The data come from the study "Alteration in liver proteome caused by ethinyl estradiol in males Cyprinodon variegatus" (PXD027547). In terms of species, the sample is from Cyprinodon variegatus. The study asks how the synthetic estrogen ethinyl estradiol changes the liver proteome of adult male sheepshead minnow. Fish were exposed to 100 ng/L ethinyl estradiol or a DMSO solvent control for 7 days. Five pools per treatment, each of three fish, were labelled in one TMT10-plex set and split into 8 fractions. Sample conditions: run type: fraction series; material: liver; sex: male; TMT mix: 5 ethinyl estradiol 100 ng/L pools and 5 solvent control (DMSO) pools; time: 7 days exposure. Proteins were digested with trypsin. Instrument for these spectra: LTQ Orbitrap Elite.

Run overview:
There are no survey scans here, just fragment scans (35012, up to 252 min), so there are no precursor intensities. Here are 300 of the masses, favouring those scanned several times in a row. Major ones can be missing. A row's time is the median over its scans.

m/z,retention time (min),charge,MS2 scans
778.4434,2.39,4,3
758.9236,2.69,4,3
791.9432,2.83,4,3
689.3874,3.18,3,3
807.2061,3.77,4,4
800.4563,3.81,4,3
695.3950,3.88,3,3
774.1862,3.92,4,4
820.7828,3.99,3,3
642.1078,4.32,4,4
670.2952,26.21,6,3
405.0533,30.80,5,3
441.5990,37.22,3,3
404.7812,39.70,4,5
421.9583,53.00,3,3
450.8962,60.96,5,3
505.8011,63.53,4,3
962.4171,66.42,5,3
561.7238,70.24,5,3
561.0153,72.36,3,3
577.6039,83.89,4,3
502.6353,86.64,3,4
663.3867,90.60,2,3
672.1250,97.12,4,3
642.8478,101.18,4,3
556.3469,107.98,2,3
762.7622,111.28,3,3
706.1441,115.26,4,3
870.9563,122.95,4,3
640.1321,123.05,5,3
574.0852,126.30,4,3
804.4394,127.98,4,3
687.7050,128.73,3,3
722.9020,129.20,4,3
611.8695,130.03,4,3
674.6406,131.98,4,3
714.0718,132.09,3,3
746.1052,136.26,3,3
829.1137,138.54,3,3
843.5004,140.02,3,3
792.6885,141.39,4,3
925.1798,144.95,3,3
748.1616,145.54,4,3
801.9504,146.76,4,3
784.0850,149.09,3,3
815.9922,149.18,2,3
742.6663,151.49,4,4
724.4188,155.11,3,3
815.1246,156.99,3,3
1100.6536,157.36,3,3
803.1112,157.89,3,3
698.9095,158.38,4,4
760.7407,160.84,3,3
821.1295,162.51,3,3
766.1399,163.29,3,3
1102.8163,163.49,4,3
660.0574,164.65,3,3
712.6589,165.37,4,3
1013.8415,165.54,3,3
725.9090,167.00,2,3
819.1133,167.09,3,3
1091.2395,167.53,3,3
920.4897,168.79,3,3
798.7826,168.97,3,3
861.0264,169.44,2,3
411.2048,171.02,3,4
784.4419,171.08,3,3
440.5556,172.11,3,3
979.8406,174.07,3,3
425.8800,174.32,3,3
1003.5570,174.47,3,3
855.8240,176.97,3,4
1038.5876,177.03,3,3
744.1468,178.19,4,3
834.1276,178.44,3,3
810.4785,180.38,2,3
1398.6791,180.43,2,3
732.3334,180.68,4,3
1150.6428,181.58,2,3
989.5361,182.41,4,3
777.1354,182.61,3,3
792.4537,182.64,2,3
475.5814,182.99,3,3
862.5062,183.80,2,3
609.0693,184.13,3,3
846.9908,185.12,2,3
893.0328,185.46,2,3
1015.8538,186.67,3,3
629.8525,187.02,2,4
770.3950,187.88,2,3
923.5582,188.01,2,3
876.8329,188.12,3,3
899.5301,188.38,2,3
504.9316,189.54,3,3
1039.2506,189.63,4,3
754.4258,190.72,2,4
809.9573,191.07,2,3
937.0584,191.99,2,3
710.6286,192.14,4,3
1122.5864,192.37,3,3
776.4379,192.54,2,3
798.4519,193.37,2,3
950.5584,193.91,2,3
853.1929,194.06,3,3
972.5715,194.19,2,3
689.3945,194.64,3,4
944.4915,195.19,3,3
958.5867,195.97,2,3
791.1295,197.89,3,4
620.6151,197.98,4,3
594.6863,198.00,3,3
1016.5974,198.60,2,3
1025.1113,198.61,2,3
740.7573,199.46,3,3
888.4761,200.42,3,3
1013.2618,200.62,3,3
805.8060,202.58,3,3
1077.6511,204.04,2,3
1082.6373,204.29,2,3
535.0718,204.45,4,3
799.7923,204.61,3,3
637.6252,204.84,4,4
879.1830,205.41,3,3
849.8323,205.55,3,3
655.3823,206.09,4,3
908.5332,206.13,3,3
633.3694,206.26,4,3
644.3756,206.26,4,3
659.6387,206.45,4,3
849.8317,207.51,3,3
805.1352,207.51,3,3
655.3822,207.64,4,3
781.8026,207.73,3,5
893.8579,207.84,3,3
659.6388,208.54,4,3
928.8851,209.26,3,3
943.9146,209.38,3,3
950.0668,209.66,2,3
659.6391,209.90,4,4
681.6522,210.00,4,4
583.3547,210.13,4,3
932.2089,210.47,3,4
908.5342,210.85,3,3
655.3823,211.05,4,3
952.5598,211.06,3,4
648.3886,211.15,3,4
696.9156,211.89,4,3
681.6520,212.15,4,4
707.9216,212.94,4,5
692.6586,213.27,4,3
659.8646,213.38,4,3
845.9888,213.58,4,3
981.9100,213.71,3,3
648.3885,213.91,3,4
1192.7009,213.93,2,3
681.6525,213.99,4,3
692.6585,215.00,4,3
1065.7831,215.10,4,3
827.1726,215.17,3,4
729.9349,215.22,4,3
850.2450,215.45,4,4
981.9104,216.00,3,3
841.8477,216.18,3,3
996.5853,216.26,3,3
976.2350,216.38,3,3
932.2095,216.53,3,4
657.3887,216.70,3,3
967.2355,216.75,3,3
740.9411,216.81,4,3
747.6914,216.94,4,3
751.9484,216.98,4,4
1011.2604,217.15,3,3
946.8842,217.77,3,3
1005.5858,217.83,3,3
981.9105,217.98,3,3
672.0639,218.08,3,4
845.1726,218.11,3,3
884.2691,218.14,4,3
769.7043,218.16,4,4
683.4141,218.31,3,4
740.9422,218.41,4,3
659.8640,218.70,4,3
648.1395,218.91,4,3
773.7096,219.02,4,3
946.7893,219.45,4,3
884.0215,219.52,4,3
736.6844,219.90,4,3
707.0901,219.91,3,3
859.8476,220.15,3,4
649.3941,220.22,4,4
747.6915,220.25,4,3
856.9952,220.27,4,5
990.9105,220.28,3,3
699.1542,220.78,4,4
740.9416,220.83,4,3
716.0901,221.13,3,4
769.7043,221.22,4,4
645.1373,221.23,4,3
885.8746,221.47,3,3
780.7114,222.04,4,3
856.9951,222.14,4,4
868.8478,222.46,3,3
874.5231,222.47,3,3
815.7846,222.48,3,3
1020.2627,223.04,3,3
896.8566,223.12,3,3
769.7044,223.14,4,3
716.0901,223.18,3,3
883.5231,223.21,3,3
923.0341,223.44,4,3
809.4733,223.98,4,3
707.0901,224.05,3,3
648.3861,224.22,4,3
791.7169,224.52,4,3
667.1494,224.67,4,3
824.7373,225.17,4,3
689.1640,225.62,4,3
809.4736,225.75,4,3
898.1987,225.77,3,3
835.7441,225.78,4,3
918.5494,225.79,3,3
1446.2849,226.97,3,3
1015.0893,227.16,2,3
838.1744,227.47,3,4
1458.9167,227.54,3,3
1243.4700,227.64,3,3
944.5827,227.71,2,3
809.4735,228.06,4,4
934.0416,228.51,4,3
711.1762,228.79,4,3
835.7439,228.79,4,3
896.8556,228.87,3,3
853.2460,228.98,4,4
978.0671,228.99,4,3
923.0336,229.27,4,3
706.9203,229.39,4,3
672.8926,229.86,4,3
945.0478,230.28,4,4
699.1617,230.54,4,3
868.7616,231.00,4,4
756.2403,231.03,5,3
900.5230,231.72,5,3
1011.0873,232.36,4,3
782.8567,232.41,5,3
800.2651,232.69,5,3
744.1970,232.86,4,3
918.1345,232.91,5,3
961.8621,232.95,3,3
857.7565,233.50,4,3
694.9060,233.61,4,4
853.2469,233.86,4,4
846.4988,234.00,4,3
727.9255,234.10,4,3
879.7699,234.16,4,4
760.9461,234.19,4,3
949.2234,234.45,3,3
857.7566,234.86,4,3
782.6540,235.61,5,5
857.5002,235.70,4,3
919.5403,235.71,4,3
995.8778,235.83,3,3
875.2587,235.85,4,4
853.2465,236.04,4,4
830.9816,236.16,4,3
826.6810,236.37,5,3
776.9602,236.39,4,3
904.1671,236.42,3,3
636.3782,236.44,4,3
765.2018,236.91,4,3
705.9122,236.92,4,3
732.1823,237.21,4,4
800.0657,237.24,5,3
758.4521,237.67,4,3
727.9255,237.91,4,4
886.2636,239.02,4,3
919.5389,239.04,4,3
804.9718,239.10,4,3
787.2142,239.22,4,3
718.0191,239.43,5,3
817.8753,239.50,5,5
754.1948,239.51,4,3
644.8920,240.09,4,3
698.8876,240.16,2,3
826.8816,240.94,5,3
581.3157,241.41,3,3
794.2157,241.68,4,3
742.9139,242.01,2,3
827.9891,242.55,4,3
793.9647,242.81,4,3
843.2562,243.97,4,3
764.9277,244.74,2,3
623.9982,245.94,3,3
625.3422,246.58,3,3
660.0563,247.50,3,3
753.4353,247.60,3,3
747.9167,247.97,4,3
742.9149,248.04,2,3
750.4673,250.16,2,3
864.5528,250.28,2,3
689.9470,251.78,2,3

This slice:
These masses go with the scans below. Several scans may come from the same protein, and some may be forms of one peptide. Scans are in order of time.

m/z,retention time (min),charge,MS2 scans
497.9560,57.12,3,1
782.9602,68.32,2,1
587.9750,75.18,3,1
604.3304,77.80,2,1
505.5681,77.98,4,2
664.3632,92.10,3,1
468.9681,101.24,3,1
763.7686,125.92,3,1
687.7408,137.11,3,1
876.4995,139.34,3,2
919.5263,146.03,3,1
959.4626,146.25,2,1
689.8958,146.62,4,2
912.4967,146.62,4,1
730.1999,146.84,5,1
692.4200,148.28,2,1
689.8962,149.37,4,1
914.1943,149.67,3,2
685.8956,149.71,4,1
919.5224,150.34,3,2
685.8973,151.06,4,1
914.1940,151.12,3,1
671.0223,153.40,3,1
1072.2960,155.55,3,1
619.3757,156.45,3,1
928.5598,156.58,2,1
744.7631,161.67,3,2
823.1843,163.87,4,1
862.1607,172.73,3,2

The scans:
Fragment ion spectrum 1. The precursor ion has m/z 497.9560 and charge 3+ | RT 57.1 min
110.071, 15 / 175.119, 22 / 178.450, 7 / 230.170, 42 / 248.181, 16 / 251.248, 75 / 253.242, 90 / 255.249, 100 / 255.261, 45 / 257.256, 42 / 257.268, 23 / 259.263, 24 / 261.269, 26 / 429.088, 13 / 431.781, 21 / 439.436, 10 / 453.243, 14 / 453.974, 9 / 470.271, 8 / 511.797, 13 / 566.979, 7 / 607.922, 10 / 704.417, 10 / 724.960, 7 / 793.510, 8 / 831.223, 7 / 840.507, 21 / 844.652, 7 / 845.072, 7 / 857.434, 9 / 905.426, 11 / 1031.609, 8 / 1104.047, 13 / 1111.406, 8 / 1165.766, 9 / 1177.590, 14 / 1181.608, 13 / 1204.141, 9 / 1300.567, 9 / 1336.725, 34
Ion assignments:
- 175.119: y1+ +R
- 470.271: y4+ +PPT
- 905.426: y7+ +FQC[+57.0215]
- 431.781: b3++ +[+229.1629]-K[+229.1629]FQ
- 511.797: b4++ +C[+57.0215]
- 453.243: y4-NH3+
- 230.170: whole tag
Peptide call: [+229.1629]-K[+229.1629]FQC[+57.0215]PPTR
Certainty: 70%

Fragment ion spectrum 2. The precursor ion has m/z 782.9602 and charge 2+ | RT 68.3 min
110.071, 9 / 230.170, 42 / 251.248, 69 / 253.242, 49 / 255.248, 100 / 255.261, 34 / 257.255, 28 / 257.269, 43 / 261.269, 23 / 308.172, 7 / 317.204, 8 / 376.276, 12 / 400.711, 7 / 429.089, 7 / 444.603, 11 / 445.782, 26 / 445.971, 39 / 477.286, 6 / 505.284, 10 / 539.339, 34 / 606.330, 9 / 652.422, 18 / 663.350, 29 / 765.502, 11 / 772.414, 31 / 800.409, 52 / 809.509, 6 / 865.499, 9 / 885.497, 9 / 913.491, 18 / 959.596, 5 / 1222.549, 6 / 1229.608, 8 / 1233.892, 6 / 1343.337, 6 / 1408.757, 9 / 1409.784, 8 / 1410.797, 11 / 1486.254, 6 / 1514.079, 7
Ion assignments:
- 376.276: y1+ +K[+229.1629]
- 539.339: y2+ +Y
- 652.422: y3+ +I
- 765.502: y4+ +L
- 959.596: y6+ +GH
- 317.204: b1+ +[+229.1629]-S
- 505.284: b3+ +TS
- 606.330: b4+ +T
- 663.350: b5+ +G
- 800.409: b6+ +H
- 400.711: b6++
- 913.491: b7+ +L
- 477.286: a3+
- 772.414: a6+
- 885.497: a7+
- 308.172: internal-GHL
- 110.071: imm(H)
- 230.170: whole tag
Peptide call: [+229.1629]-STSTGHLIYK[+229.1629]
Certainty: 99%

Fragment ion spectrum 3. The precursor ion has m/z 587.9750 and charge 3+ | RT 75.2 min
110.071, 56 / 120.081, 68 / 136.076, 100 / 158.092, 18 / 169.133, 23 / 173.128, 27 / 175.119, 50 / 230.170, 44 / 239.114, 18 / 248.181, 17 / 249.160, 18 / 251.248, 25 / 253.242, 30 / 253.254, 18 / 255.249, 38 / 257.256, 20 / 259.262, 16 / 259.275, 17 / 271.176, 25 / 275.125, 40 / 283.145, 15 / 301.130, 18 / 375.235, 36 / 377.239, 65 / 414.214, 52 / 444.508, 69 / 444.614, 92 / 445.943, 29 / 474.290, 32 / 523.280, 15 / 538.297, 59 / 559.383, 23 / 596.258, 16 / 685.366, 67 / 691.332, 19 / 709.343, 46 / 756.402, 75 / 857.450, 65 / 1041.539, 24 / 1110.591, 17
Ion assignments:
- 175.119: y1+ +R
- 375.235: y3+ +SL
- 538.297: y4+ +Y
- 685.366: y5+ +F
- 756.402: y6+ +A
- 857.450: y7+ +T
- 1110.591: y10+ +GPV
- 414.214: b3+ +IYH
- 709.343: b6+ +HTG
- 158.092: y1-NH3+
- 271.176: y2-NH3+
- 691.332: b6-H2O+
- 249.160: a2+
- 239.114: internal-HT
- 275.125: internal-HH
- 301.130: internal-YH
- 110.071: imm(H)
- 120.081: imm(F)
- 136.076: imm(Y)
Peptide call: IYHHTGPVTAFYSLR
Certainty: 99%

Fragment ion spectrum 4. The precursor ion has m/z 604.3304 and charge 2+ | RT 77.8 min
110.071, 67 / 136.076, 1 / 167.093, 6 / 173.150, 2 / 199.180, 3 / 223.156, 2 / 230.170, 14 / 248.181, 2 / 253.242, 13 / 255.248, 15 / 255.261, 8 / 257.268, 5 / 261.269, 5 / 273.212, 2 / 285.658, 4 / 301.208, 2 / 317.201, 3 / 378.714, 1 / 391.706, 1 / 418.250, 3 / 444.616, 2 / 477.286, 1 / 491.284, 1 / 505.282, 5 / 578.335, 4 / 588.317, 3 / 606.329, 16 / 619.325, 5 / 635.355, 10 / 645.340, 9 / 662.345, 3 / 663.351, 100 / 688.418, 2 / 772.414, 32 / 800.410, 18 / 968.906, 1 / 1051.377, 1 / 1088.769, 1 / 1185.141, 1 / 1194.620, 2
Against scan 2, this peptide measures about 357.26 Da lighter. Recurring here: that scan's b1+, b3+, b4+, b5+ and b6+.
Ion assignments:
- 317.201: b1+ +[+229.1629]-S
- 418.250: b2+ +T
- 505.282: b3+ +S
- 606.329: b4+ +T
- 663.351: b5+ +G
- 800.410: b6+ +H
- 588.317: b4-H2O+
- 645.340: b5-H2O+
- 391.706: b6-H2O++
- 477.286: a3+
- 578.335: a4+
- 635.355: a5+
- 772.414: a6+
- 110.071: imm(H)
- 136.076: imm(Y)
- 230.170: whole tag
Peptide call: [+229.1629]-STSTGHLIY
Certainty: 95%

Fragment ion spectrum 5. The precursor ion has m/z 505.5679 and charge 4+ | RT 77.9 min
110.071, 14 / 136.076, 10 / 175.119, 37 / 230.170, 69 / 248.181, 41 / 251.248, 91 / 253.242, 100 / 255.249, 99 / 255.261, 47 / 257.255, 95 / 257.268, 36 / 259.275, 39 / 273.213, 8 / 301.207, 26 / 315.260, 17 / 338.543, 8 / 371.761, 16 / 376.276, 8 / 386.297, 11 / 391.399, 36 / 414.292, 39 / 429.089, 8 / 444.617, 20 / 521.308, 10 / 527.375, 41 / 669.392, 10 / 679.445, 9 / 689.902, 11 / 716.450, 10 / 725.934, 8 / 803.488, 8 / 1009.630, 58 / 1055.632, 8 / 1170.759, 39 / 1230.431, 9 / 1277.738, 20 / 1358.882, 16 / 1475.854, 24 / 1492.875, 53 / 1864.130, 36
Ion assignments:
- 175.119: y1+ +R
- 371.761: y4++ +K[+229.1629]PL
- 1055.632: y7+ +PTD
- 1492.875: y11+
- 803.488: y12++ +L
- 301.207: b1+ +[+229.1629]-A
- 414.292: b2+ +I
- 527.375: b3+ +L
- 1277.738: b10+
- 689.902: y10-NH3++
- 1475.854: y11-NH3+
- 273.213: a1+
- 386.297: a2+
- 230.170: whole tag
Peptide call: [+229.1629]-AILPPSRPTDK[+229.1629]PLR
Certainty: 90%

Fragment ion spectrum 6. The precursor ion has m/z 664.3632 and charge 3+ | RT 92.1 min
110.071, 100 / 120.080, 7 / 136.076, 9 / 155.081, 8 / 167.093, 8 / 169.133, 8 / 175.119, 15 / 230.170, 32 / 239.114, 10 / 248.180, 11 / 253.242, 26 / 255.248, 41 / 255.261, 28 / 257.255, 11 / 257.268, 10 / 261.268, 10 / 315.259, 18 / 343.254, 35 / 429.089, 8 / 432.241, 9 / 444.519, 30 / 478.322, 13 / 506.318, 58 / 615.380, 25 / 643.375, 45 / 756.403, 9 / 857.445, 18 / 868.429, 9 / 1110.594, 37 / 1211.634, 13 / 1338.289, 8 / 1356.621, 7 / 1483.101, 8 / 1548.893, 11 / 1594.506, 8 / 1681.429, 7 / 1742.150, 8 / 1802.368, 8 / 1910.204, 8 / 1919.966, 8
Compared with scan 3, this peptide measures about 229.16 Da heavier. The peaks in common include scan 3's y1+, y6+, y7+ and y10+. Moved by the same mass: that scan's b3+ to 643.375.
Ion assignments:
- 175.119: y1+ +R
- 756.403: y6+
- 857.445: y7+ +T
- 1110.594: y10+ +GPV
- 1211.634: y11+ +T
- 343.254: b1+ +[+229.1629]-I
- 506.318: b2+ +Y
- 643.375: b3+ +H
- 432.241: b5-H2O++
- 315.259: a1+
- 478.322: a2+
- 615.380: a3+
- 155.081: internal-GP
- 239.114: internal-HT
- 110.071: imm(H)
- 120.080: imm(F)
- 136.076: imm(Y)
- 230.170: whole tag
Peptide call: [+229.1629]-IYHHTGPVTAFYSLR
Certainty: 99%

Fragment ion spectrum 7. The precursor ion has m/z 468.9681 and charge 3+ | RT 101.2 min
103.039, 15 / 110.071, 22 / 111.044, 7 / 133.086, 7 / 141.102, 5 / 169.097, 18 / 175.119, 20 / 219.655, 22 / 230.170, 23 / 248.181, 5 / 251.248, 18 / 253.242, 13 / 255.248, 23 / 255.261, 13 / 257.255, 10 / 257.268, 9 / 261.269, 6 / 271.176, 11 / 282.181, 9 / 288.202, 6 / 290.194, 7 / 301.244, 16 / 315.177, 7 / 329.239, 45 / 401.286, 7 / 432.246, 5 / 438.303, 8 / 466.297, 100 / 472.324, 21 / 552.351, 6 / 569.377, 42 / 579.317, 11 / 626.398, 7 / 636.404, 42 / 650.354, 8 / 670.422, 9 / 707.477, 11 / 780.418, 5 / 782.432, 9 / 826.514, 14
Ion assignments:
- 175.119: y1+ +R
- 288.202: y2+ +L
- 401.286: y3+ +I
- 472.324: y4+ +A
- 569.377: y5+ +P
- 670.422: y6+ +T
- 826.514: y8+ +GV
- 329.239: b1+ +[+229.1629]-V
- 466.297: b2+ +H
- 290.194: b3++ +L
- 636.404: b4+ +G
- 271.176: y2-NH3+
- 552.351: y5-NH3+
- 301.244: a1+
- 438.303: a2+
- 141.102: internal-PA-CO
- 169.097: internal-PA
- 282.181: internal-PAI
- 110.071: imm(H)
- 230.170: whole tag
Peptide call: [+229.1629]-VHLGVTPAILR
Certainty: 99%

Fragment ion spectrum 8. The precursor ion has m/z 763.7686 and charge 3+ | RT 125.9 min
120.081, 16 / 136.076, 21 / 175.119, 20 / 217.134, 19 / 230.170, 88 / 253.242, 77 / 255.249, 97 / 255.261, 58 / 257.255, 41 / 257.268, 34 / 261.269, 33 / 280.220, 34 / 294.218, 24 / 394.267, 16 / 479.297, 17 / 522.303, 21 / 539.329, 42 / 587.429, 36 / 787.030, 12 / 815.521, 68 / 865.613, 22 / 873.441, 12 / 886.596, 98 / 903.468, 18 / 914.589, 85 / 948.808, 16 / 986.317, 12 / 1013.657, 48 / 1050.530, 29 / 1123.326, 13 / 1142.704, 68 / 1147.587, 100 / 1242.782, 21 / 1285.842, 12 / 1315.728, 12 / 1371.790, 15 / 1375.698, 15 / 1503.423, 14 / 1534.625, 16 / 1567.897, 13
Ion assignments:
- 175.119: y1+ +R
- 539.329: y5+
- 903.468: y8+ +SNY
- 1050.530: y9+ +F
- 1147.587: y10+ +P
- 1375.698: y12+ +VE
- 587.429: b1+ +[+229.1629]-K[+229.1629]
- 294.218: b1++
- 815.521: b3+ +PM
- 914.589: b4+ +V
- 1013.657: b5+ +V
- 1142.704: b6+ +E
- 522.303: y5-NH3+
- 886.596: a4+
- 120.081: imm(F)
- 136.076: imm(Y)
- 230.170: whole tag
Peptide call: [+229.1629]-K[+229.1629]PMVVEPFSNYPPLGR
Certainty: 99%

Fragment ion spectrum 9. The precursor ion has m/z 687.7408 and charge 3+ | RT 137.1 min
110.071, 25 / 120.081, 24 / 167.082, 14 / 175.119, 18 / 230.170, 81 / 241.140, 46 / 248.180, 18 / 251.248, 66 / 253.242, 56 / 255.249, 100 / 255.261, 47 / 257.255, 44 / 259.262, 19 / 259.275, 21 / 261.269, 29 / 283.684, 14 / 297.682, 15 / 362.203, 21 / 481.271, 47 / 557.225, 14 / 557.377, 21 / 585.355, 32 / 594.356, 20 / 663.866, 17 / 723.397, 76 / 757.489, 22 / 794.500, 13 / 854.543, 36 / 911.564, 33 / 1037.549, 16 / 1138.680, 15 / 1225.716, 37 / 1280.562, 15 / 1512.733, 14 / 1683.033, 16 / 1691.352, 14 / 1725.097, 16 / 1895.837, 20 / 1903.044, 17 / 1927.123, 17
Ion assignments:
- 175.119: y1+ +R
- 557.377: y5+
- 757.489: y7+ +SL
- 854.543: y8+ +P
- 911.564: y9+ +G
- 1138.680: y12+ +GGL
- 1225.716: y13+ +S
- 481.271: b2+ +[+229.1629]-HN
- 241.140: b2++
- 594.356: b3+ +L
- 297.682: b3++
- 723.397: b4+ +E
- 362.203: b4++
- 1037.549: b8+
- 110.071: imm(H)
- 230.170: whole tag
Peptide call: [+229.1629]-HNLEISGGLGPSLGLVLR
Certainty: 99%

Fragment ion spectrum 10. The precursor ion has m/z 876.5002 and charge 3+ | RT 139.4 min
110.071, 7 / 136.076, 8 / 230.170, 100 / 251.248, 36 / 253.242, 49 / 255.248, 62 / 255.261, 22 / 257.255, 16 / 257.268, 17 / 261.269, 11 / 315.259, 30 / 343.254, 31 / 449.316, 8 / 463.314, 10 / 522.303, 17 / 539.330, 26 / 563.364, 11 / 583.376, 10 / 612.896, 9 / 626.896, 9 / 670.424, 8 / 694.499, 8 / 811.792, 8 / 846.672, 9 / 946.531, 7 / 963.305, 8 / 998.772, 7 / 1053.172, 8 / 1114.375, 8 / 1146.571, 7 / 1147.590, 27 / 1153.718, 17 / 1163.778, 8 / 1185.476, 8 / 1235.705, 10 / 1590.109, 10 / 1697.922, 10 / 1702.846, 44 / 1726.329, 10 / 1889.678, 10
Compared with scan 8, the neutral mass is about 338.19 Da heavier. Shared peaks include scan 8's y5+ and y10+. Moved by the same mass, divided by the ion's charge: scan 8's b1++ to 463.314 (b4++ here), b3+ to 1153.718 (b6+ here).
Ion assignments:
- 539.330: y5+
- 1147.590: y10+
- 1702.846: y15+
- 343.254: b1+ +[+229.1629]-I
- 463.314: b4++ +PQK[+229.1629]
- 1153.718: b6+ +PM
- 626.896: b7++ +V
- 522.303: y5-NH3+
- 315.259: a1+
- 583.376: internal-PQK[+229.1629]
- 136.076: imm(Y)
- 230.170: whole tag
Peptide call: [+229.1629]-IPQK[+229.1629]PMVVEPFSNYPPLGR
Certainty: 90%

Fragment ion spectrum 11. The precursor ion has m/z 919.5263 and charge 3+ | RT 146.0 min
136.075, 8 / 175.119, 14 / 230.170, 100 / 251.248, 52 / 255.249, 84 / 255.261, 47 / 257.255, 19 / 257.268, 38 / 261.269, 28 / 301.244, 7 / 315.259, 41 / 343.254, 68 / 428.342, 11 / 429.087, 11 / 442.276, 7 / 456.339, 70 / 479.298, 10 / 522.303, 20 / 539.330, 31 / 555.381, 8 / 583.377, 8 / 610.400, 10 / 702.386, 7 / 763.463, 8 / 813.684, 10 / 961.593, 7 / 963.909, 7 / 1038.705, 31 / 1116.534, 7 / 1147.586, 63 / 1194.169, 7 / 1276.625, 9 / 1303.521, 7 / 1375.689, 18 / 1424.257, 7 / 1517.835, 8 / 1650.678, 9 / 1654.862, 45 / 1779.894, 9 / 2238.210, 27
Against scan 10, this peptide measures about 129.08 Da heavier. Recurring here: that scan's b1+, y5+ and y10+.
Ion assignments:
- 175.119: y1+ +R
- 442.276: y4+ +PLG
- 539.330: y5+ +P
- 702.386: y6+ +Y
- 1147.586: y10+
- 1276.625: y11+ +E
- 1375.689: y12+ +V
- 343.254: b1+ +[+229.1629]-L
- 456.339: b2+ +I
- 1038.705: b5+ +PQK[+229.1629]
- 522.303: y5-NH3+
- 1654.862: y15-CH4SO+
- 315.259: a1+
- 428.342: a2+
- 583.377: internal-PQK[+229.1629]
- 136.075: imm(Y)
- 230.170: whole tag
Peptide call: [+229.1629]-LIPQK[+229.1629]PM[+15.9949]VVEPFSNYPPLGR
Certainty: 99%

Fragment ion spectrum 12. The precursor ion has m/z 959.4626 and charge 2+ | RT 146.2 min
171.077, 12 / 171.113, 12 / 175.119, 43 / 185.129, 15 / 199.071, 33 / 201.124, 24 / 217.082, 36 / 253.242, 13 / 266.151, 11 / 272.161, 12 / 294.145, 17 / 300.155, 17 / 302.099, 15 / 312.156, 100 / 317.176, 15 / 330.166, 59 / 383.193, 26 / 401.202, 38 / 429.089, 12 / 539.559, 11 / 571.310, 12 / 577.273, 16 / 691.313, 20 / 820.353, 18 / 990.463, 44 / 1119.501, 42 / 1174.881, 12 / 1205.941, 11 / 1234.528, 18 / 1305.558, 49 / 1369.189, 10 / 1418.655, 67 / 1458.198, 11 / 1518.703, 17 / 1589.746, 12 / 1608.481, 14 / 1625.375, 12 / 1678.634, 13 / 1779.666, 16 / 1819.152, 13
Ion assignments:
- 175.119: y1+ +R
- 577.273: y4+ +SWE
- 691.313: y5+ +N
- 820.353: y6+ +E
- 990.463: y8+ +GL
- 1119.501: y9+ +E
- 1234.528: y10+ +D
- 1305.558: y11+ +A
- 1418.655: y12+ +L
- 217.082: b2+ +ES
- 330.166: b3+ +L
- 401.202: b4+ +A
- 199.071: b2-H2O+
- 312.156: b3-H2O+
- 383.193: b4-H2O+
- 171.113: internal-AV
- 185.129: internal-LA
- 201.124: internal-SL
- 272.161: internal-SLA
- 300.155: internal-LAD
- 302.099: internal-DEG
Peptide call: ESLAVLADEGLENSWER
Certainty: 99%

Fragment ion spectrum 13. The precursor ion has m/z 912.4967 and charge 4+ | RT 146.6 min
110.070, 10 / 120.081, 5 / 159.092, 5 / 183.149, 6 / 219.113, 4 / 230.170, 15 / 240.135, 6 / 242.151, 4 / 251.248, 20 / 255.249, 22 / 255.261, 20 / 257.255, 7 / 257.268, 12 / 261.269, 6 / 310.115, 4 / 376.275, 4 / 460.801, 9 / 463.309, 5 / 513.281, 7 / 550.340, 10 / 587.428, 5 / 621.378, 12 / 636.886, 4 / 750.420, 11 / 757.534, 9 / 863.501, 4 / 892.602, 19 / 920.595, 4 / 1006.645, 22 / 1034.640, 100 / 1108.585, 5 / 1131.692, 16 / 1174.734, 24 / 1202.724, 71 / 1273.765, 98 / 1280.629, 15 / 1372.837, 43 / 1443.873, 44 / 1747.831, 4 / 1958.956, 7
Ion assignments:
- 376.275: y1+ +K[+229.1629]
- 463.309: y2+ +S
- 550.340: y3+ +S
- 621.378: y4+ +A
- 750.420: y5+ +E
- 863.501: y6+ +L
- 1108.585: y8+ +NM
- 1280.629: y10+ +GD
- 1747.831: y14+
- 587.428: b1+ +[+229.1629]-K[+229.1629]
- 757.534: b3+ +IG
- 920.595: b4+ +Y
- 460.801: b4++
- 1034.640: b5+ +N
- 1131.692: b6+ +P
- 1202.724: b7+ +A
- 1273.765: b8+ +A
- 1372.837: b9+ +V
- 1443.873: b10+ +A
- 892.602: a4+
- 1006.645: a5+
- 1174.734: a7+
- 219.113: internal-AF
- 240.135: internal-PAA
- 242.151: internal-AAV
- 310.115: internal-HGD
- 110.070: imm(H)
- 120.081: imm(F)
- 159.092: imm(W)
- 230.170: whole tag
Peptide call: [+229.1629]-K[+229.1629]IGYNPAAVAFVPISGWHGDNMLEASSK[+229.1629]
Certainty: 99%

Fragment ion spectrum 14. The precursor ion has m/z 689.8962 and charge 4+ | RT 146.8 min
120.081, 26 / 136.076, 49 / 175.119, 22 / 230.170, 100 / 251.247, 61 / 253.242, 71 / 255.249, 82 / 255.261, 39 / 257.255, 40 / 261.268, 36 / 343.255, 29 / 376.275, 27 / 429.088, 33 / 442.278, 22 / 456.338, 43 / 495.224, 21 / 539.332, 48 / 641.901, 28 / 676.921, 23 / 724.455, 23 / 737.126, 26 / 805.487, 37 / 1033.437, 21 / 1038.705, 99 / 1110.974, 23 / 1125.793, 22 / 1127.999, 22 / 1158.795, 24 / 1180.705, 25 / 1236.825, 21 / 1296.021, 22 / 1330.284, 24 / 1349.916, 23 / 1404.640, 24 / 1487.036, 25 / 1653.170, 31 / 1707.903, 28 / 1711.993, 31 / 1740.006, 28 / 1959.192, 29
The same neutral mass as scan 11, at another charge. Shared peaks include scan 11's b1+, b2+, b5+, y1+, y4+ and y5+.
Ion assignments:
- 175.119: y1+ +R
- 442.278: y4+ +PLG
- 539.332: y5+ +P
- 343.255: b1+ +[+229.1629]-L
- 456.338: b2+ +I
- 1038.705: b5+ +PQK[+229.1629]
- 641.901: b7++ +PM[+15.9949]
- 805.487: b10++ +VVE
- 120.081: imm(F)
- 136.076: imm(Y)
- 230.170: whole tag
Peptide call: [+229.1629]-LIPQK[+229.1629]PM[+15.9949]VVEPFSNYPPLGR
Certainty: 90%

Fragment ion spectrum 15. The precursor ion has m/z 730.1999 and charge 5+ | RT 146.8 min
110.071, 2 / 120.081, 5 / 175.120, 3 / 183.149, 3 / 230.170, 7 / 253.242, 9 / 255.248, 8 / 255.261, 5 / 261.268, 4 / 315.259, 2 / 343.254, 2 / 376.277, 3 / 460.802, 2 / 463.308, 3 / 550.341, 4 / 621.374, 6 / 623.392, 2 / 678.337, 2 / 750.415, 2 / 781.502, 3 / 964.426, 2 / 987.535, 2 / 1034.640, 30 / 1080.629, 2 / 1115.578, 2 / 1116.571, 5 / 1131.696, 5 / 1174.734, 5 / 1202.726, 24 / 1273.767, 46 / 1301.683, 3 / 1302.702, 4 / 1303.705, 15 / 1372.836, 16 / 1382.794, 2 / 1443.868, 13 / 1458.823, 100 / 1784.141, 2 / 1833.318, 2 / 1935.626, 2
The same neutral mass as scan 13, in a different charge state and at about the same time. Shared peaks include scan 13's b8+, b9+, b10+, y1+, y2+, y3+, y4+ and y5+.
Ion assignments:
- 376.277: y1+ +K[+229.1629]
- 463.308: y2+ +S
- 550.341: y3+ +S
- 621.374: y4+ +A
- 750.415: y5+ +E
- 460.802: b4++
- 1034.640: b5+ +N
- 1131.696: b6+ +P
- 1202.726: b7+ +A
- 1273.767: b8+ +A
- 1372.836: b9+ +V
- 1443.868: b10+ +A
- 1174.734: a7+
- 678.337: internal-PISGWH
- 110.071: imm(H)
- 120.081: imm(F)
- 230.170: whole tag
Peptide call: [+229.1629]-K[+229.1629]IGYNPAAVAFVPISGWHGDNMLEASSK[+229.1629]
Certainty: 90%

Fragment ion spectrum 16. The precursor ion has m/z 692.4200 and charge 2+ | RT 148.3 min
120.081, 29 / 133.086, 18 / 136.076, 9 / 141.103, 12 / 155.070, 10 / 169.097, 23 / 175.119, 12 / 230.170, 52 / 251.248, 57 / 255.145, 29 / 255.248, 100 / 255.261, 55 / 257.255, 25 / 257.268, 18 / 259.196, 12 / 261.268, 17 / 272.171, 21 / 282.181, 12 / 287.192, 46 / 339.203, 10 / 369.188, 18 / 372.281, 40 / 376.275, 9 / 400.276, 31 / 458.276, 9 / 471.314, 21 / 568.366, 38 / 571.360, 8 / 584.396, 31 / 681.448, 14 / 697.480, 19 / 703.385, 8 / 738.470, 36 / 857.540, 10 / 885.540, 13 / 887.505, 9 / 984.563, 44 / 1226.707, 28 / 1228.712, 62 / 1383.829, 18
Ion assignments:
- 175.119: y1+ +R
- 272.171: y2+ +P
- 703.385: y6+
- 887.505: y8+ +AL
- 984.563: y9+ +P
- 287.192: b1+ +[+229.1629]-G
- 400.276: b2+ +L
- 568.366: b4+ +PA
- 681.448: b5+ +L
- 738.470: b6+ +G
- 885.540: b7+ +F
- 255.145: y2-NH3+
- 369.188: y3-NH3+
- 259.196: a1+
- 372.281: a2+
- 857.540: a7+
- 1383.829: parent+
- 282.181: internal-LPA
- 339.203: internal-PALG
- 120.081: imm(F)
- 230.170: whole tag
Peptide call: [+229.1629]-GLPALGFLNPR
Certainty: 99%

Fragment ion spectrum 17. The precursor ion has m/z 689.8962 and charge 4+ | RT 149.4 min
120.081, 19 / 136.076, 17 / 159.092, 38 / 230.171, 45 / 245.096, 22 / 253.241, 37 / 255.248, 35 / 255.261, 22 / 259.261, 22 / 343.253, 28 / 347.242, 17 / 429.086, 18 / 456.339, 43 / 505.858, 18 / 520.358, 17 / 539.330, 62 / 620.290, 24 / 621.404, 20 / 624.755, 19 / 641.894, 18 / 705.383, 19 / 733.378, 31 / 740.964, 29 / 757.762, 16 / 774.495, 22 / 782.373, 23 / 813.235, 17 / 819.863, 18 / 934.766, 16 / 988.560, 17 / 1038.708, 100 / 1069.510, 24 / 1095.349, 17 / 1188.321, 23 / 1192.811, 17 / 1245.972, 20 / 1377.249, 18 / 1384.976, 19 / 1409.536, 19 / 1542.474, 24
Same precursor as scan 14, but 3 min later. Recurring here: scan 14's b1+, b2+, b5+, b7++ and y5+.
Ion assignments:
- 539.330: y5+
- 343.253: b1+ +[+229.1629]-L
- 456.339: b2+ +I
- 1038.708: b5+ +PQK[+229.1629]
- 641.894: b7++ +PM[+15.9949]
- 740.964: b9++ +VV
- 120.081: imm(F)
- 136.076: imm(Y)
- 230.171: whole tag
Peptide call: [+229.1629]-LIPQK[+229.1629]PM[+15.9949]VVEPFSNYPPLGR
Certainty: 90%

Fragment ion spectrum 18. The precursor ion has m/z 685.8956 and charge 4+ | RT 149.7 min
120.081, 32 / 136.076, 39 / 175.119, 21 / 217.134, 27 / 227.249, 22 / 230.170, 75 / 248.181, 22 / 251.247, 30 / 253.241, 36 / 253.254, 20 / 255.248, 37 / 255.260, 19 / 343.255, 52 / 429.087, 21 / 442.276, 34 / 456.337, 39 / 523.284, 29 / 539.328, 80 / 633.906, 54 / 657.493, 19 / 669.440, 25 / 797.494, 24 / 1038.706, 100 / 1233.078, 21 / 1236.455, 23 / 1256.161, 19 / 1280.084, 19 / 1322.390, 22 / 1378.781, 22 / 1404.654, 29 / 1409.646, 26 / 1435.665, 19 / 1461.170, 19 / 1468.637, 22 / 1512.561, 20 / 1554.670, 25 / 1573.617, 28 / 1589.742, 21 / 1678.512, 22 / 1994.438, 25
Relative to scan 14, this peptide measures about 16.00 Da lighter. The peaks in common include scan 14's b1+, b2+, b5+, y1+, y4+ and y5+. Moved by the same mass, divided by the ion's charge: scan 14's b7++ to 633.906, b10++ to 797.494.
Ion assignments:
- 175.119: y1+ +R
- 442.276: y4+ +PLG
- 539.328: y5+ +P
- 343.255: b1+ +[+229.1629]-L
- 456.337: b2+ +I
- 1038.706: b5+ +PQK[+229.1629]
- 633.906: b7++ +PM
- 797.494: b10++ +VVE
- 120.081: imm(F)
- 136.076: imm(Y)
- 230.170: whole tag
Peptide call: [+229.1629]-LIPQK[+229.1629]PMVVEPFSNYPPLGR
Certainty: 90%

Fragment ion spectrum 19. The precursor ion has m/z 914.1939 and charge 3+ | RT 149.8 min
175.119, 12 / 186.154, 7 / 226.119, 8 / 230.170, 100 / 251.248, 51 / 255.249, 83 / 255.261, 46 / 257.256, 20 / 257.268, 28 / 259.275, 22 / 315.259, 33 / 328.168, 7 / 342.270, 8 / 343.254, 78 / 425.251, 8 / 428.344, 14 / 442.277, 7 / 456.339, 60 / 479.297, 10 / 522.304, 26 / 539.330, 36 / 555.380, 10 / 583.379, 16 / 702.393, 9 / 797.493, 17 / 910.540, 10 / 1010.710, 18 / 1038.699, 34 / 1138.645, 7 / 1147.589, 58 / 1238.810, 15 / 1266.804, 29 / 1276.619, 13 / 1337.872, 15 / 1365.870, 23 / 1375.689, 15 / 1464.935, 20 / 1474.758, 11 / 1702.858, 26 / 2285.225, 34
The same neutral mass as scan 18, at another charge and at about the same time. Shared peaks include scan 18's b1+, b2+, b5+, b10++, y1+, y4+ and y5+.
Ion assignments:
- 175.119: y1+ +R
- 442.277: y4+ +PLG
- 539.330: y5+ +P
- 702.393: y6+ +Y
- 1147.589: y10+
- 1276.619: y11+ +E
- 1375.689: y12+ +V
- 1474.758: y13+ +V
- 1702.858: y15+ +PM
- 2285.225: y18+ +PQK[+229.1629]
- 343.254: b1+ +[+229.1629]-L
- 456.339: b2+ +I
- 1038.699: b5+ +PQK[+229.1629]
- 1266.804: b7+ +PM
- 1365.870: b8+ +V
- 1464.935: b9+ +V
- 797.493: b10++ +E
- 425.251: y4-NH3+
- 522.304: y5-NH3+
- 910.540: b12-H2O++
- 315.259: a1+
- 428.344: a2+
- 1010.710: a5+
- 1238.810: a7+
- 1337.872: a8+
- 226.119: internal-PQ
- 328.168: internal-PMV
- 583.379: internal-PQK[+229.1629]
- 230.170: whole tag
Peptide call: [+229.1629]-LIPQK[+229.1629]PMVVEPFSNYPPLGR
Certainty: 99%

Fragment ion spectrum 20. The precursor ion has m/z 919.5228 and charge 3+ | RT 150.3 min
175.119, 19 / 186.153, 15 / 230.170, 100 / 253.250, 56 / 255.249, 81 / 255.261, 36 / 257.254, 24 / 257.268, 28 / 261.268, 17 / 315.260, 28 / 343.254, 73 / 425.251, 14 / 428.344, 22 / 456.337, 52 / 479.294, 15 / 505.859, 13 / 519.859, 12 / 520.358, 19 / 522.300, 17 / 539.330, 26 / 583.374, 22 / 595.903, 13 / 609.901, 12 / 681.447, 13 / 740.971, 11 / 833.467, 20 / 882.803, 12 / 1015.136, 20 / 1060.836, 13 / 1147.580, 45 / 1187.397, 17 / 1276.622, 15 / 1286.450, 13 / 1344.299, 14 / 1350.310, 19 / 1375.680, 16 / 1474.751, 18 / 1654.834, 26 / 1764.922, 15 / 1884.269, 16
Same neutral mass as scan 14, in a different charge state, but 3 min later. Recurring here: scan 14's b1+, b2+, y1+ and y5+.
Ion assignments:
- 175.119: y1+ +R
- 539.330: y5+
- 1147.580: y10+
- 1276.622: y11+ +E
- 1375.680: y12+ +V
- 1474.751: y13+ +V
- 343.254: b1+ +[+229.1629]-L
- 456.337: b2+ +I
- 681.447: b4+ +PQ
- 519.859: b5++ +K[+229.1629]
- 740.971: b9++
- 425.251: y4-NH3+
- 522.300: y5-NH3+
- 315.260: a1+
- 428.344: a2+
- 583.374: internal-PQK[+229.1629]
- 230.170: whole tag
Peptide call: [+229.1629]-LIPQK[+229.1629]PM[+15.9949]VVEPFSNYPPLGR
Certainty: 99%

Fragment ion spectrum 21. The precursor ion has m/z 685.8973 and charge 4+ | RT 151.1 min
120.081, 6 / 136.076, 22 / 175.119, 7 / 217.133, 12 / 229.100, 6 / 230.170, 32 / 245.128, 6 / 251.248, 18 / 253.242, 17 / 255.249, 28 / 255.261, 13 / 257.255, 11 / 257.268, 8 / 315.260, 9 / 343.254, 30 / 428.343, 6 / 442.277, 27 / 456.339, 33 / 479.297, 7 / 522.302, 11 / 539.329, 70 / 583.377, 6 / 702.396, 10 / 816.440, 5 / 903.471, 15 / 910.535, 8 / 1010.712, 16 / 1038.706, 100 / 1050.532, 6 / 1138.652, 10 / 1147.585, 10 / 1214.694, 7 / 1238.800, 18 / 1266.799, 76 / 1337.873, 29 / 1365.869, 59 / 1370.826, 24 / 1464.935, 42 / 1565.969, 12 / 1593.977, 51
The same neutral mass as scan 19, at another charge. The peaks in common include that scan's b7+, b8+, b9+, y1+, y4+, y5+, y6+ and y10+.
Ion assignments:
- 175.119: y1+ +R
- 442.277: y4+ +PLG
- 539.329: y5+ +P
- 702.396: y6+ +Y
- 816.440: y7+ +N
- 903.471: y8+ +S
- 1050.532: y9+ +F
- 1147.585: y10+ +P
- 343.254: b1+ +[+229.1629]-L
- 456.339: b2+ +I
- 1038.706: b5+ +PQK[+229.1629]
- 1266.799: b7+ +PM
- 1365.869: b8+ +V
- 1464.935: b9+ +V
- 1593.977: b10+ +E
- 522.302: y5-NH3+
- 315.260: a1+
- 428.343: a2+
- 1010.712: a5+
- 1238.800: a7+
- 1337.873: a8+
- 217.133: internal-PF-CO
- 229.100: internal-PM
- 245.128: internal-PF
- 583.377: internal-PQK[+229.1629]
- 910.535: internal-PQK[+229.1629]PMV
- 120.081: imm(F)
- 136.076: imm(Y)
- 230.170: whole tag
Peptide call: [+229.1629]-LIPQK[+229.1629]PMVVEPFSNYPPLGR
Certainty: 99%

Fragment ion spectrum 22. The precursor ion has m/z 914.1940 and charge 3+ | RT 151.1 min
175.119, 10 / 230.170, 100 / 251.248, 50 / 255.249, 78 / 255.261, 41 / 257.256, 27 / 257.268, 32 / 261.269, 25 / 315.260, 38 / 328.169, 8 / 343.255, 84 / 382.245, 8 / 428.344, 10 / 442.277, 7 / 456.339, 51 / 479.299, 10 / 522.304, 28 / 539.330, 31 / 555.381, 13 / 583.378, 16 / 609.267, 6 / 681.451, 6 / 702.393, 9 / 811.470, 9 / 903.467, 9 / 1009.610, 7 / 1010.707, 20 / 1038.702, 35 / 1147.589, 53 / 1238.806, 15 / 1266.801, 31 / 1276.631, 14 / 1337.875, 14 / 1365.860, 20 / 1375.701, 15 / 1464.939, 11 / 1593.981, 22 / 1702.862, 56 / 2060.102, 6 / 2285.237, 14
The same neutral mass as scan 21, in a different charge state and at about the same time. The peaks in common include scan 21's b9+, b10+, y1+, y4+, y5+, y6+, y8+ and y10+.
Ion assignments:
- 175.119: y1+ +R
- 442.277: y4+ +PLG
- 539.330: y5+ +P
- 702.393: y6+ +Y
- 903.467: y8+ +SN
- 1147.589: y10+ +PF
- 1276.631: y11+ +E
- 1375.701: y12+ +V
- 1702.862: y15+ +PMV
- 2060.102: y16+ +K[+229.1629]
- 2285.237: y18+ +PQ
- 343.255: b1+ +[+229.1629]-L
- 456.339: b2+ +I
- 681.451: b4+ +PQ
- 1038.702: b5+ +K[+229.1629]
- 1266.801: b7+ +PM
- 1365.860: b8+ +V
- 1464.939: b9+ +V
- 1593.981: b10+ +E
- 522.304: y5-NH3+
- 315.260: a1+
- 428.344: a2+
- 1010.707: a5+
- 1238.806: a7+
- 1337.875: a8+
- 328.169: internal-PMV
- 583.378: internal-PQK[+229.1629]
- 609.267: internal-PFSNY
- 811.470: internal-PQK[+229.1629]PM
- 230.170: whole tag
Peptide call: [+229.1629]-LIPQK[+229.1629]PMVVEPFSNYPPLGR
Certainty: 99%

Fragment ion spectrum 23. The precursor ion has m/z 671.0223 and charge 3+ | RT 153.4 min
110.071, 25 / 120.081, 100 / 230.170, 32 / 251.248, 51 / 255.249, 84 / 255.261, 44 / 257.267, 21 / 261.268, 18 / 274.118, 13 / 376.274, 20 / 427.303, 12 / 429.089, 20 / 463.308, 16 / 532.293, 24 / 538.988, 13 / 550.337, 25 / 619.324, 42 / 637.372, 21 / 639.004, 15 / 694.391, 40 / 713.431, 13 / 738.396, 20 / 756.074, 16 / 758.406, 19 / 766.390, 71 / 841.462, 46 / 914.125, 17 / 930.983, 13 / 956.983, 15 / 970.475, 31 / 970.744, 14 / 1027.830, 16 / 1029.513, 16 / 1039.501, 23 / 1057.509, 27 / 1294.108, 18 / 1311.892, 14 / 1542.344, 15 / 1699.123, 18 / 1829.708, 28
Ion assignments:
- 376.274: y1+ +K[+229.1629]
- 463.308: y2+ +S
- 550.337: y3+ +S
- 637.372: y4+ +S
- 694.391: y5+ +G
- 841.462: y6+ +F
- 532.293: b3+ +[+229.1629]-SSQ
- 619.324: b4+ +S
- 766.390: b5+ +F
- 970.475: b7+ +FG
- 1057.509: b8+ +S
- 1039.501: b8-H2O+
- 738.396: a5+
- 1029.513: a8+
- 120.081: imm(F)
- 230.170: whole tag
Peptide call: [+229.1629]-SSQSFFGSLFGSSSK[+229.1629]
Certainty: 99%

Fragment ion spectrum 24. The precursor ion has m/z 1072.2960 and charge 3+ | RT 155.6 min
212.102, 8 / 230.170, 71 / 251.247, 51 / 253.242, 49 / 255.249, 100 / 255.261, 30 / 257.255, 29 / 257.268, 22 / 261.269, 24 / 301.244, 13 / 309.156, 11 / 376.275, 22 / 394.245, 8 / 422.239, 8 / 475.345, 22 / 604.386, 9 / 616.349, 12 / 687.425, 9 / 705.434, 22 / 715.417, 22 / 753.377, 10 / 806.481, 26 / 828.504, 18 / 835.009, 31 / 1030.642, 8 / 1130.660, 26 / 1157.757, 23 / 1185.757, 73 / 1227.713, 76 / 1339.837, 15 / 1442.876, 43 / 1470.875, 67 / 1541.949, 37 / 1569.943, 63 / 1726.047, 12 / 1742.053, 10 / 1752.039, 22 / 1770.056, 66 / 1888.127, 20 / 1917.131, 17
Ion assignments:
- 376.275: y1+ +K[+229.1629]
- 475.345: y2+ +V
- 604.386: y3+ +E
- 705.434: y4+ +T
- 806.481: y5+ +T
- 1130.660: y8+ +PNL
- 1227.713: y9+ +P
- 616.349: b4+
- 715.417: b5+ +V
- 828.504: b6+ +L
- 1185.757: b7+ +K[+229.1629]
- 1339.837: b9+ +PG
- 1470.875: b10+ +M
- 1569.943: b11+ +V
- 835.009: b12++ +V
- 1770.056: b13+ +T
- 1917.131: b14+ +F
- 687.425: y4-H2O+
- 1752.039: b13-H2O+
- 301.244: a1+
- 1157.757: a7+
- 1442.876: a10+
- 1541.949: a11+
- 1742.053: a13+
- 212.102: internal-PN
- 309.156: internal-PPN
- 422.239: internal-PPNL
- 230.170: whole tag
Peptide call: [+229.1629]-VETGVLK[+229.1629]PGMVVTFAPPNLTTEVK[+229.1629]
Certainty: 99%

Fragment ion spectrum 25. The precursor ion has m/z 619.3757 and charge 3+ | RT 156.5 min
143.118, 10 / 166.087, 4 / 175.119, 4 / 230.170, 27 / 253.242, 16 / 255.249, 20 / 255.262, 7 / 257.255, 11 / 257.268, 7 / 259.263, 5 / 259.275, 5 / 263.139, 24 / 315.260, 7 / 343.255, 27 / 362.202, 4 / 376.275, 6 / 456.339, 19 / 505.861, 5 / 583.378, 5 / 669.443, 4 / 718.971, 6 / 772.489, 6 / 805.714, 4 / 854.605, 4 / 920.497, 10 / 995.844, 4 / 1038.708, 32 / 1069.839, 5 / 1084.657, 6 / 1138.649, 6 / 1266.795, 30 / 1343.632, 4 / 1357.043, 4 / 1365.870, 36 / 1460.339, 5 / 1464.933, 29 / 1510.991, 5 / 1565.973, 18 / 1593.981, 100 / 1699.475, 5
Against scan 18, the neutral mass is about 884.45 Da lighter. The peaks in common include scan 18's b1+, b2+ and b5+.
Ion assignments:
- 166.087: y1+ +F
- 263.139: y2+ +P
- 343.255: b1+ +[+229.1629]-L
- 456.339: b2+ +I
- 1038.708: b5+ +PQK[+229.1629]
- 1266.795: b7+ +PM
- 1365.870: b8+ +V
- 1464.933: b9+ +V
- 1593.981: b10+ +E
- 315.260: a1+
- 583.378: internal-PQK[+229.1629]
- 230.170: whole tag
Peptide call: [+229.1629]-LIPQK[+229.1629]PMVVEPF
Certainty: 99%

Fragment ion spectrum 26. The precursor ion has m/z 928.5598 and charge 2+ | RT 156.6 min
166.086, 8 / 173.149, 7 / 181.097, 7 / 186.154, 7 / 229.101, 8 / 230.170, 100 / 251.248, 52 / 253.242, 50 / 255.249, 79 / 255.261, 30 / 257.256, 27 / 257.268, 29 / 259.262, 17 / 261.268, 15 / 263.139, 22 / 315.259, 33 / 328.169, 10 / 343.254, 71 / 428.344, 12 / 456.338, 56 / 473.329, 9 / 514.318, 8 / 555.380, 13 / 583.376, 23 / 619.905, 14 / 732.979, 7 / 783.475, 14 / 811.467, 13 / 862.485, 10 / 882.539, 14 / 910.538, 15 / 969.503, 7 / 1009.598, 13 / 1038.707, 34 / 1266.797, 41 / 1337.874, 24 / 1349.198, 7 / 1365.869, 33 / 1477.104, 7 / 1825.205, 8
Same neutral mass as scan 25, at another charge and at about the same time. Recurring here: scan 25's b1+, b2+, b5+, b7+, b8+, y1+ and y2+.
Ion assignments:
- 166.086: y1+ +F
- 263.139: y2+ +P
- 343.254: b1+ +[+229.1629]-L
- 456.338: b2+ +I
- 1038.707: b5+ +PQK[+229.1629]
- 1266.797: b7+ +PM
- 1365.869: b8+ +V
- 732.979: b9++ +V
- 315.259: a1+
- 428.344: a2+
- 1337.874: a8+
- 328.169: internal-PMV
- 583.376: internal-PQK[+229.1629]
- 811.467: internal-PQK[+229.1629]PM
- 910.538: internal-PQK[+229.1629]PMV
- 230.170: whole tag
Peptide call: [+229.1629]-LIPQK[+229.1629]PMVVEPF
Certainty: 99%

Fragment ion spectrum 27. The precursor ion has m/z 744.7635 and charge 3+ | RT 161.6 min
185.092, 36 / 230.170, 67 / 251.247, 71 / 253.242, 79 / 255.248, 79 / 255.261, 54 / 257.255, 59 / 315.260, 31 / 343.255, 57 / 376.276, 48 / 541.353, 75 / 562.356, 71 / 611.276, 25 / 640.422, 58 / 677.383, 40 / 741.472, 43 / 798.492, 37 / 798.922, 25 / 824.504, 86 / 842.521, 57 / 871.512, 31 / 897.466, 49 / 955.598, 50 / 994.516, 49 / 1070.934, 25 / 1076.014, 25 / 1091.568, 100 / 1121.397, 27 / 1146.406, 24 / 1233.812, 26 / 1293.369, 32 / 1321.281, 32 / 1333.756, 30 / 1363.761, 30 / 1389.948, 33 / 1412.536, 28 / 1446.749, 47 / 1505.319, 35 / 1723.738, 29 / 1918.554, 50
Ion assignments:
- 376.276: y1+ +K[+229.1629]
- 562.356: y2+ +W
- 677.383: y3+ +D
- 897.466: y5+ +GY
- 994.516: y6+ +P
- 1091.568: y7+ +P
- 343.255: b1+ +[+229.1629]-L
- 541.353: b3+ +PT
- 640.422: b4+ +V
- 741.472: b5+ +T
- 842.521: b6+ +T
- 955.598: b7+ +I
- 824.504: b6-H2O+
- 315.260: a1+
- 185.092: internal-SP
- 230.170: whole tag
Peptide call: [+229.1629]-LPTVTTIVSPPGYDWK[+229.1629]
Certainty: 99%

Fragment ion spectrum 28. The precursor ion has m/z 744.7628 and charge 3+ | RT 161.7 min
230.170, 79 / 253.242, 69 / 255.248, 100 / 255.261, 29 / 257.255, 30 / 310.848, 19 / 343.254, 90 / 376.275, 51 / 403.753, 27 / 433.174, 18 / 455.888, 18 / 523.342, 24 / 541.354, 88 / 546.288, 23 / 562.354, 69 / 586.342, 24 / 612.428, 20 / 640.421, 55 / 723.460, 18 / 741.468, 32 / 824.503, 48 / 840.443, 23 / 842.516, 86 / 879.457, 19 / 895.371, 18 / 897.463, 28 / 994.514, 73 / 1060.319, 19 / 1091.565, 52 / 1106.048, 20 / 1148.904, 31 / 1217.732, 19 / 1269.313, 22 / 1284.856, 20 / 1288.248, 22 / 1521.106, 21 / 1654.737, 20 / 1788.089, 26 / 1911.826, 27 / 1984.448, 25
The same precursor as scan 27 and at about the same time. Recurring here: that scan's b4+, b5+, b6+, y1+, y2+, y5+, y6+ and y7+.
Ion assignments:
- 376.275: y1+ +K[+229.1629]
- 562.354: y2+ +W
- 840.443: y4+ +YD
- 897.463: y5+ +G
- 994.514: y6+ +P
- 1091.565: y7+ +P
- 546.288: y7++
- 343.254: b1+ +[+229.1629]-L
- 541.354: b3+ +PT
- 640.421: b4+ +V
- 741.468: b5+ +T
- 842.516: b6+ +T
- 879.457: y5-H2O+
- 523.342: b3-H2O+
- 723.460: b5-H2O+
- 824.503: b6-H2O+
- 612.428: a4+
- 433.174: internal-PGYD
- 230.170: whole tag
Peptide call: [+229.1629]-LPTVTTIVSPPGYDWK[+229.1629]
Certainty: 99%

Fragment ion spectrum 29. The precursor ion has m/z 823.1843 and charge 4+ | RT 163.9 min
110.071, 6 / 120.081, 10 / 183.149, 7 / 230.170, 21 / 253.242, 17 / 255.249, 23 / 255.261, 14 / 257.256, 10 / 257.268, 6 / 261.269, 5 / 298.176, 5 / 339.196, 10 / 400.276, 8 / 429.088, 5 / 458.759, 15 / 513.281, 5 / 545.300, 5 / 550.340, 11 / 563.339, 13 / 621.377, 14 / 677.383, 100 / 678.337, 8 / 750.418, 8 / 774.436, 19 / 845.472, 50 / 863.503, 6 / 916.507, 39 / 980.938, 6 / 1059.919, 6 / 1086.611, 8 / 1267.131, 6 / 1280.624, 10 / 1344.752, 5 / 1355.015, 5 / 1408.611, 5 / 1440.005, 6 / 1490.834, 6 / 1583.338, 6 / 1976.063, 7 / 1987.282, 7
Relative to scan 13, this peptide measures about 357.25 Da lighter. Recurring here: scan 13's y3+, y4+, y5+, y6+ and y10+. Moved by the same mass: that scan's b3+ to 400.276 (b2+ here), b4+ to 563.339 (b3+ here), b5+ to 677.383 (b4+ here), b6+ to 774.436 (b5+ here), b7+ to 845.472 (b6+ here).
Ion assignments:
- 550.340: y3+ +SSK[+229.1629]
- 621.377: y4+ +A
- 750.418: y5+ +E
- 863.503: y6+ +L
- 1280.624: y10+
- 400.276: b2+ +[+229.1629]-IG
- 563.339: b3+ +Y
- 677.383: b4+ +N
- 774.436: b5+ +P
- 845.472: b6+ +A
- 916.507: b7+ +A
- 1086.611: b9+ +VA
- 298.176: internal-PIS
- 678.337: internal-PISGWH
- 110.071: imm(H)
- 120.081: imm(F)
- 230.170: whole tag
Peptide call: [+229.1629]-IGYNPAAVAFVPISGWHGDNMLEASSK[+229.1629]
Certainty: 90%

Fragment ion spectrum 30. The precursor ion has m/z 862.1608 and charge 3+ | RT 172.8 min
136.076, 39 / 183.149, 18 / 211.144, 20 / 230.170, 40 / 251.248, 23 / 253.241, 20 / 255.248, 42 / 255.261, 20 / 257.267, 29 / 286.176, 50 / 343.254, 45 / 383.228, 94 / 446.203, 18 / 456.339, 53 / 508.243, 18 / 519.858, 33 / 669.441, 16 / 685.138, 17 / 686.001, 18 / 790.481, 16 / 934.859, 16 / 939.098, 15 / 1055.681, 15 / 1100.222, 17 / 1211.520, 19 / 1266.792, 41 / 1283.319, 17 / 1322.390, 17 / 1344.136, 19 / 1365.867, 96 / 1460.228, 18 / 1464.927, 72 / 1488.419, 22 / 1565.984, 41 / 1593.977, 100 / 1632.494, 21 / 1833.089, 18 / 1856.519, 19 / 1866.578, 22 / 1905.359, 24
Compared with scan 18, this peptide measures about 156.09 Da lighter. Recurring here: scan 18's b1+ and b2+. Shifted by that mass: that scan's y4+ to 286.176 (y3+ here), y5+ to 383.228 (y4+ here).
Ion assignments:
- 286.176: y3+ +PLG
- 383.228: y4+ +P
- 343.254: b1+ +[+229.1629]-L
- 456.339: b2+ +I
- 519.858: b5++ +PQK[+229.1629]
- 1266.792: b7+ +PM
- 1365.867: b8+ +V
- 1464.927: b9+ +V
- 1593.977: b10+ +E
- 1565.984: a10+
- 183.149: internal-IP-CO
- 211.144: internal-IP
- 446.203: internal-PFSN
- 136.076: imm(Y)
- 230.170: whole tag
Peptide call: [+229.1629]-LIPQK[+229.1629]PMVVEPFSNYPPLG
Certainty: 99%

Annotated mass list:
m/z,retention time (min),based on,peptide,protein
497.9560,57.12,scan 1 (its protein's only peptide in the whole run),[+229.1629]-K[+229.1629]FQC[+57.0215]PPTR (uncertain),"Low density lipoprotein receptor-related protein 1Ab (A0A3Q2CY79), if the peptide is right (rests on one peptide)"
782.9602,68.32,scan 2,[+229.1629]-STSTGHLIYK[+229.1629],Elongation factor 1-alpha (A0A3Q2EEE5)
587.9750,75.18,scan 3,IYHHTGPVTAFYSLR,Alanine--glyoxylate aminotransferase (A0A3Q2GMP5)
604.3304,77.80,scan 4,[+229.1629]-STSTGHLIY,Elongation factor 1-alpha (A0A3Q2EEE5)
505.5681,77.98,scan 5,[+229.1629]-AILPPSRPTDK[+229.1629]PLR,Elongation factor 1-alpha (A0A3Q2EEE5)
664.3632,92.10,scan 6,[+229.1629]-IYHHTGPVTAFYSLR,Alanine--glyoxylate aminotransferase (A0A3Q2GMP5)
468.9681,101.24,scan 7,[+229.1629]-VHLGVTPAILR,Tripeptidyl-peptidase 1 (A0A3Q2CT23)
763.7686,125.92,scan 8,[+229.1629]-K[+229.1629]PMVVEPFSNYPPLGR,Elongation factor 1-alpha (A0A3Q2EEE5)
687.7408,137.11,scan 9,[+229.1629]-HNLEISGGLGPSLGLVLR,Alanine--glyoxylate aminotransferase (A0A3Q2GMP5)
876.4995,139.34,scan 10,[+229.1629]-IPQK[+229.1629]PMVVEPFSNYPPLGR,Elongation factor 1-alpha (A0A3Q2EEE5)
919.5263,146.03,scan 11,[+229.1629]-LIPQK[+229.1629]PM[+15.9949]VVEPFSNYPPLGR,Elongation factor 1-alpha (A0A3Q2EEE5)
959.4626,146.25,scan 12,ESLAVLADEGLENSWER,Alanine--glyoxylate aminotransferase (A0A3Q2GMP5)
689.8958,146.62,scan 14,[+229.1629]-LIPQK[+229.1629]PM[+15.9949]VVEPFSNYPPLGR,Elongation factor 1-alpha (A0A3Q2EEE5)
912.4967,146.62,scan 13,[+229.1629]-K[+229.1629]IGYNPAAVAFVPISGWHGDNMLEASSK[+229.1629],Elongation factor 1-alpha (A0A3Q2EEE5)
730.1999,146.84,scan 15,[+229.1629]-K[+229.1629]IGYNPAAVAFVPISGWHGDNMLEASSK[+229.1629],Elongation factor 1-alpha (A0A3Q2EEE5)
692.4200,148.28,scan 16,[+229.1629]-GLPALGFLNPR,Tripeptidyl-peptidase 1 (A0A3Q2CT23)
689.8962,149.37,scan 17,[+229.1629]-LIPQK[+229.1629]PM[+15.9949]VVEPFSNYPPLGR,Elongation factor 1-alpha (A0A3Q2EEE5)
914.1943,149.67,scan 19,[+229.1629]-LIPQK[+229.1629]PMVVEPFSNYPPLGR,Elongation factor 1-alpha (A0A3Q2EEE5)
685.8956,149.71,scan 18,[+229.1629]-LIPQK[+229.1629]PMVVEPFSNYPPLGR,Elongation factor 1-alpha (A0A3Q2EEE5)
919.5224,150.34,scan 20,[+229.1629]-LIPQK[+229.1629]PM[+15.9949]VVEPFSNYPPLGR,Elongation factor 1-alpha (A0A3Q2EEE5)
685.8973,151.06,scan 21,[+229.1629]-LIPQK[+229.1629]PMVVEPFSNYPPLGR,Elongation factor 1-alpha (A0A3Q2EEE5)
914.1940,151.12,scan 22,[+229.1629]-LIPQK[+229.1629]PMVVEPFSNYPPLGR,Elongation factor 1-alpha (A0A3Q2EEE5)
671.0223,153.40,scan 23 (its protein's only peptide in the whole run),[+229.1629]-SSQSFFGSLFGSSSK[+229.1629],"N-ethylmaleimide-sensitive factor attachment protein, alpha b (A0A3Q2G9D7) (rests on one peptide)"
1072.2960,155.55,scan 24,[+229.1629]-VETGVLK[+229.1629]PGMVVTFAPPNLTTEVK[+229.1629],Elongation factor 1-alpha (A0A3Q2EEE5)
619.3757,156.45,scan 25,[+229.1629]-LIPQK[+229.1629]PMVVEPF,Elongation factor 1-alpha (A0A3Q2EEE5)
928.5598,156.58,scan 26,[+229.1629]-LIPQK[+229.1629]PMVVEPF,Elongation factor 1-alpha (A0A3Q2EEE5)
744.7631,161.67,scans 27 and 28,[+229.1629]-LPTVTTIVSPPGYDWK[+229.1629],Alanine--glyoxylate aminotransferase (A0A3Q2GMP5)
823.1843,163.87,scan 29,[+229.1629]-IGYNPAAVAFVPISGWHGDNMLEASSK[+229.1629],Elongation factor 1-alpha (A0A3Q2EEE5)
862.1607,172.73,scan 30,[+229.1629]-LIPQK[+229.1629]PMVVEPFSNYPPLG,Elongation factor 1-alpha (A0A3Q2EEE5)

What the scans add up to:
- Scans 2, 4, 5, 8, 10, 11, 13, 14, 15, 17, 18, 19, 20, 21, 22, 24, 25, 26, 29 and 30: 11 peptides of Elongation factor 1-alpha (A0A3Q2EEE5). These scans cover residues 21-30, 180-207, 234-247, 267-290 and 404-423 of its 461 residues.
- Scans 3, 6, 9, 12, 27 and 28: 4 peptides of Alanine--glyoxylate aminotransferase (A0A3Q2GMP5). These scans cover residues 258-289, 317-332 and 342-359 of its 391 residues.
- Scans 7 and 16: 2 peptides of Tripeptidyl-peptidase 1 (A0A3Q2CT23). These scans cover residues 191-201 and 492-502 of its 559 residues.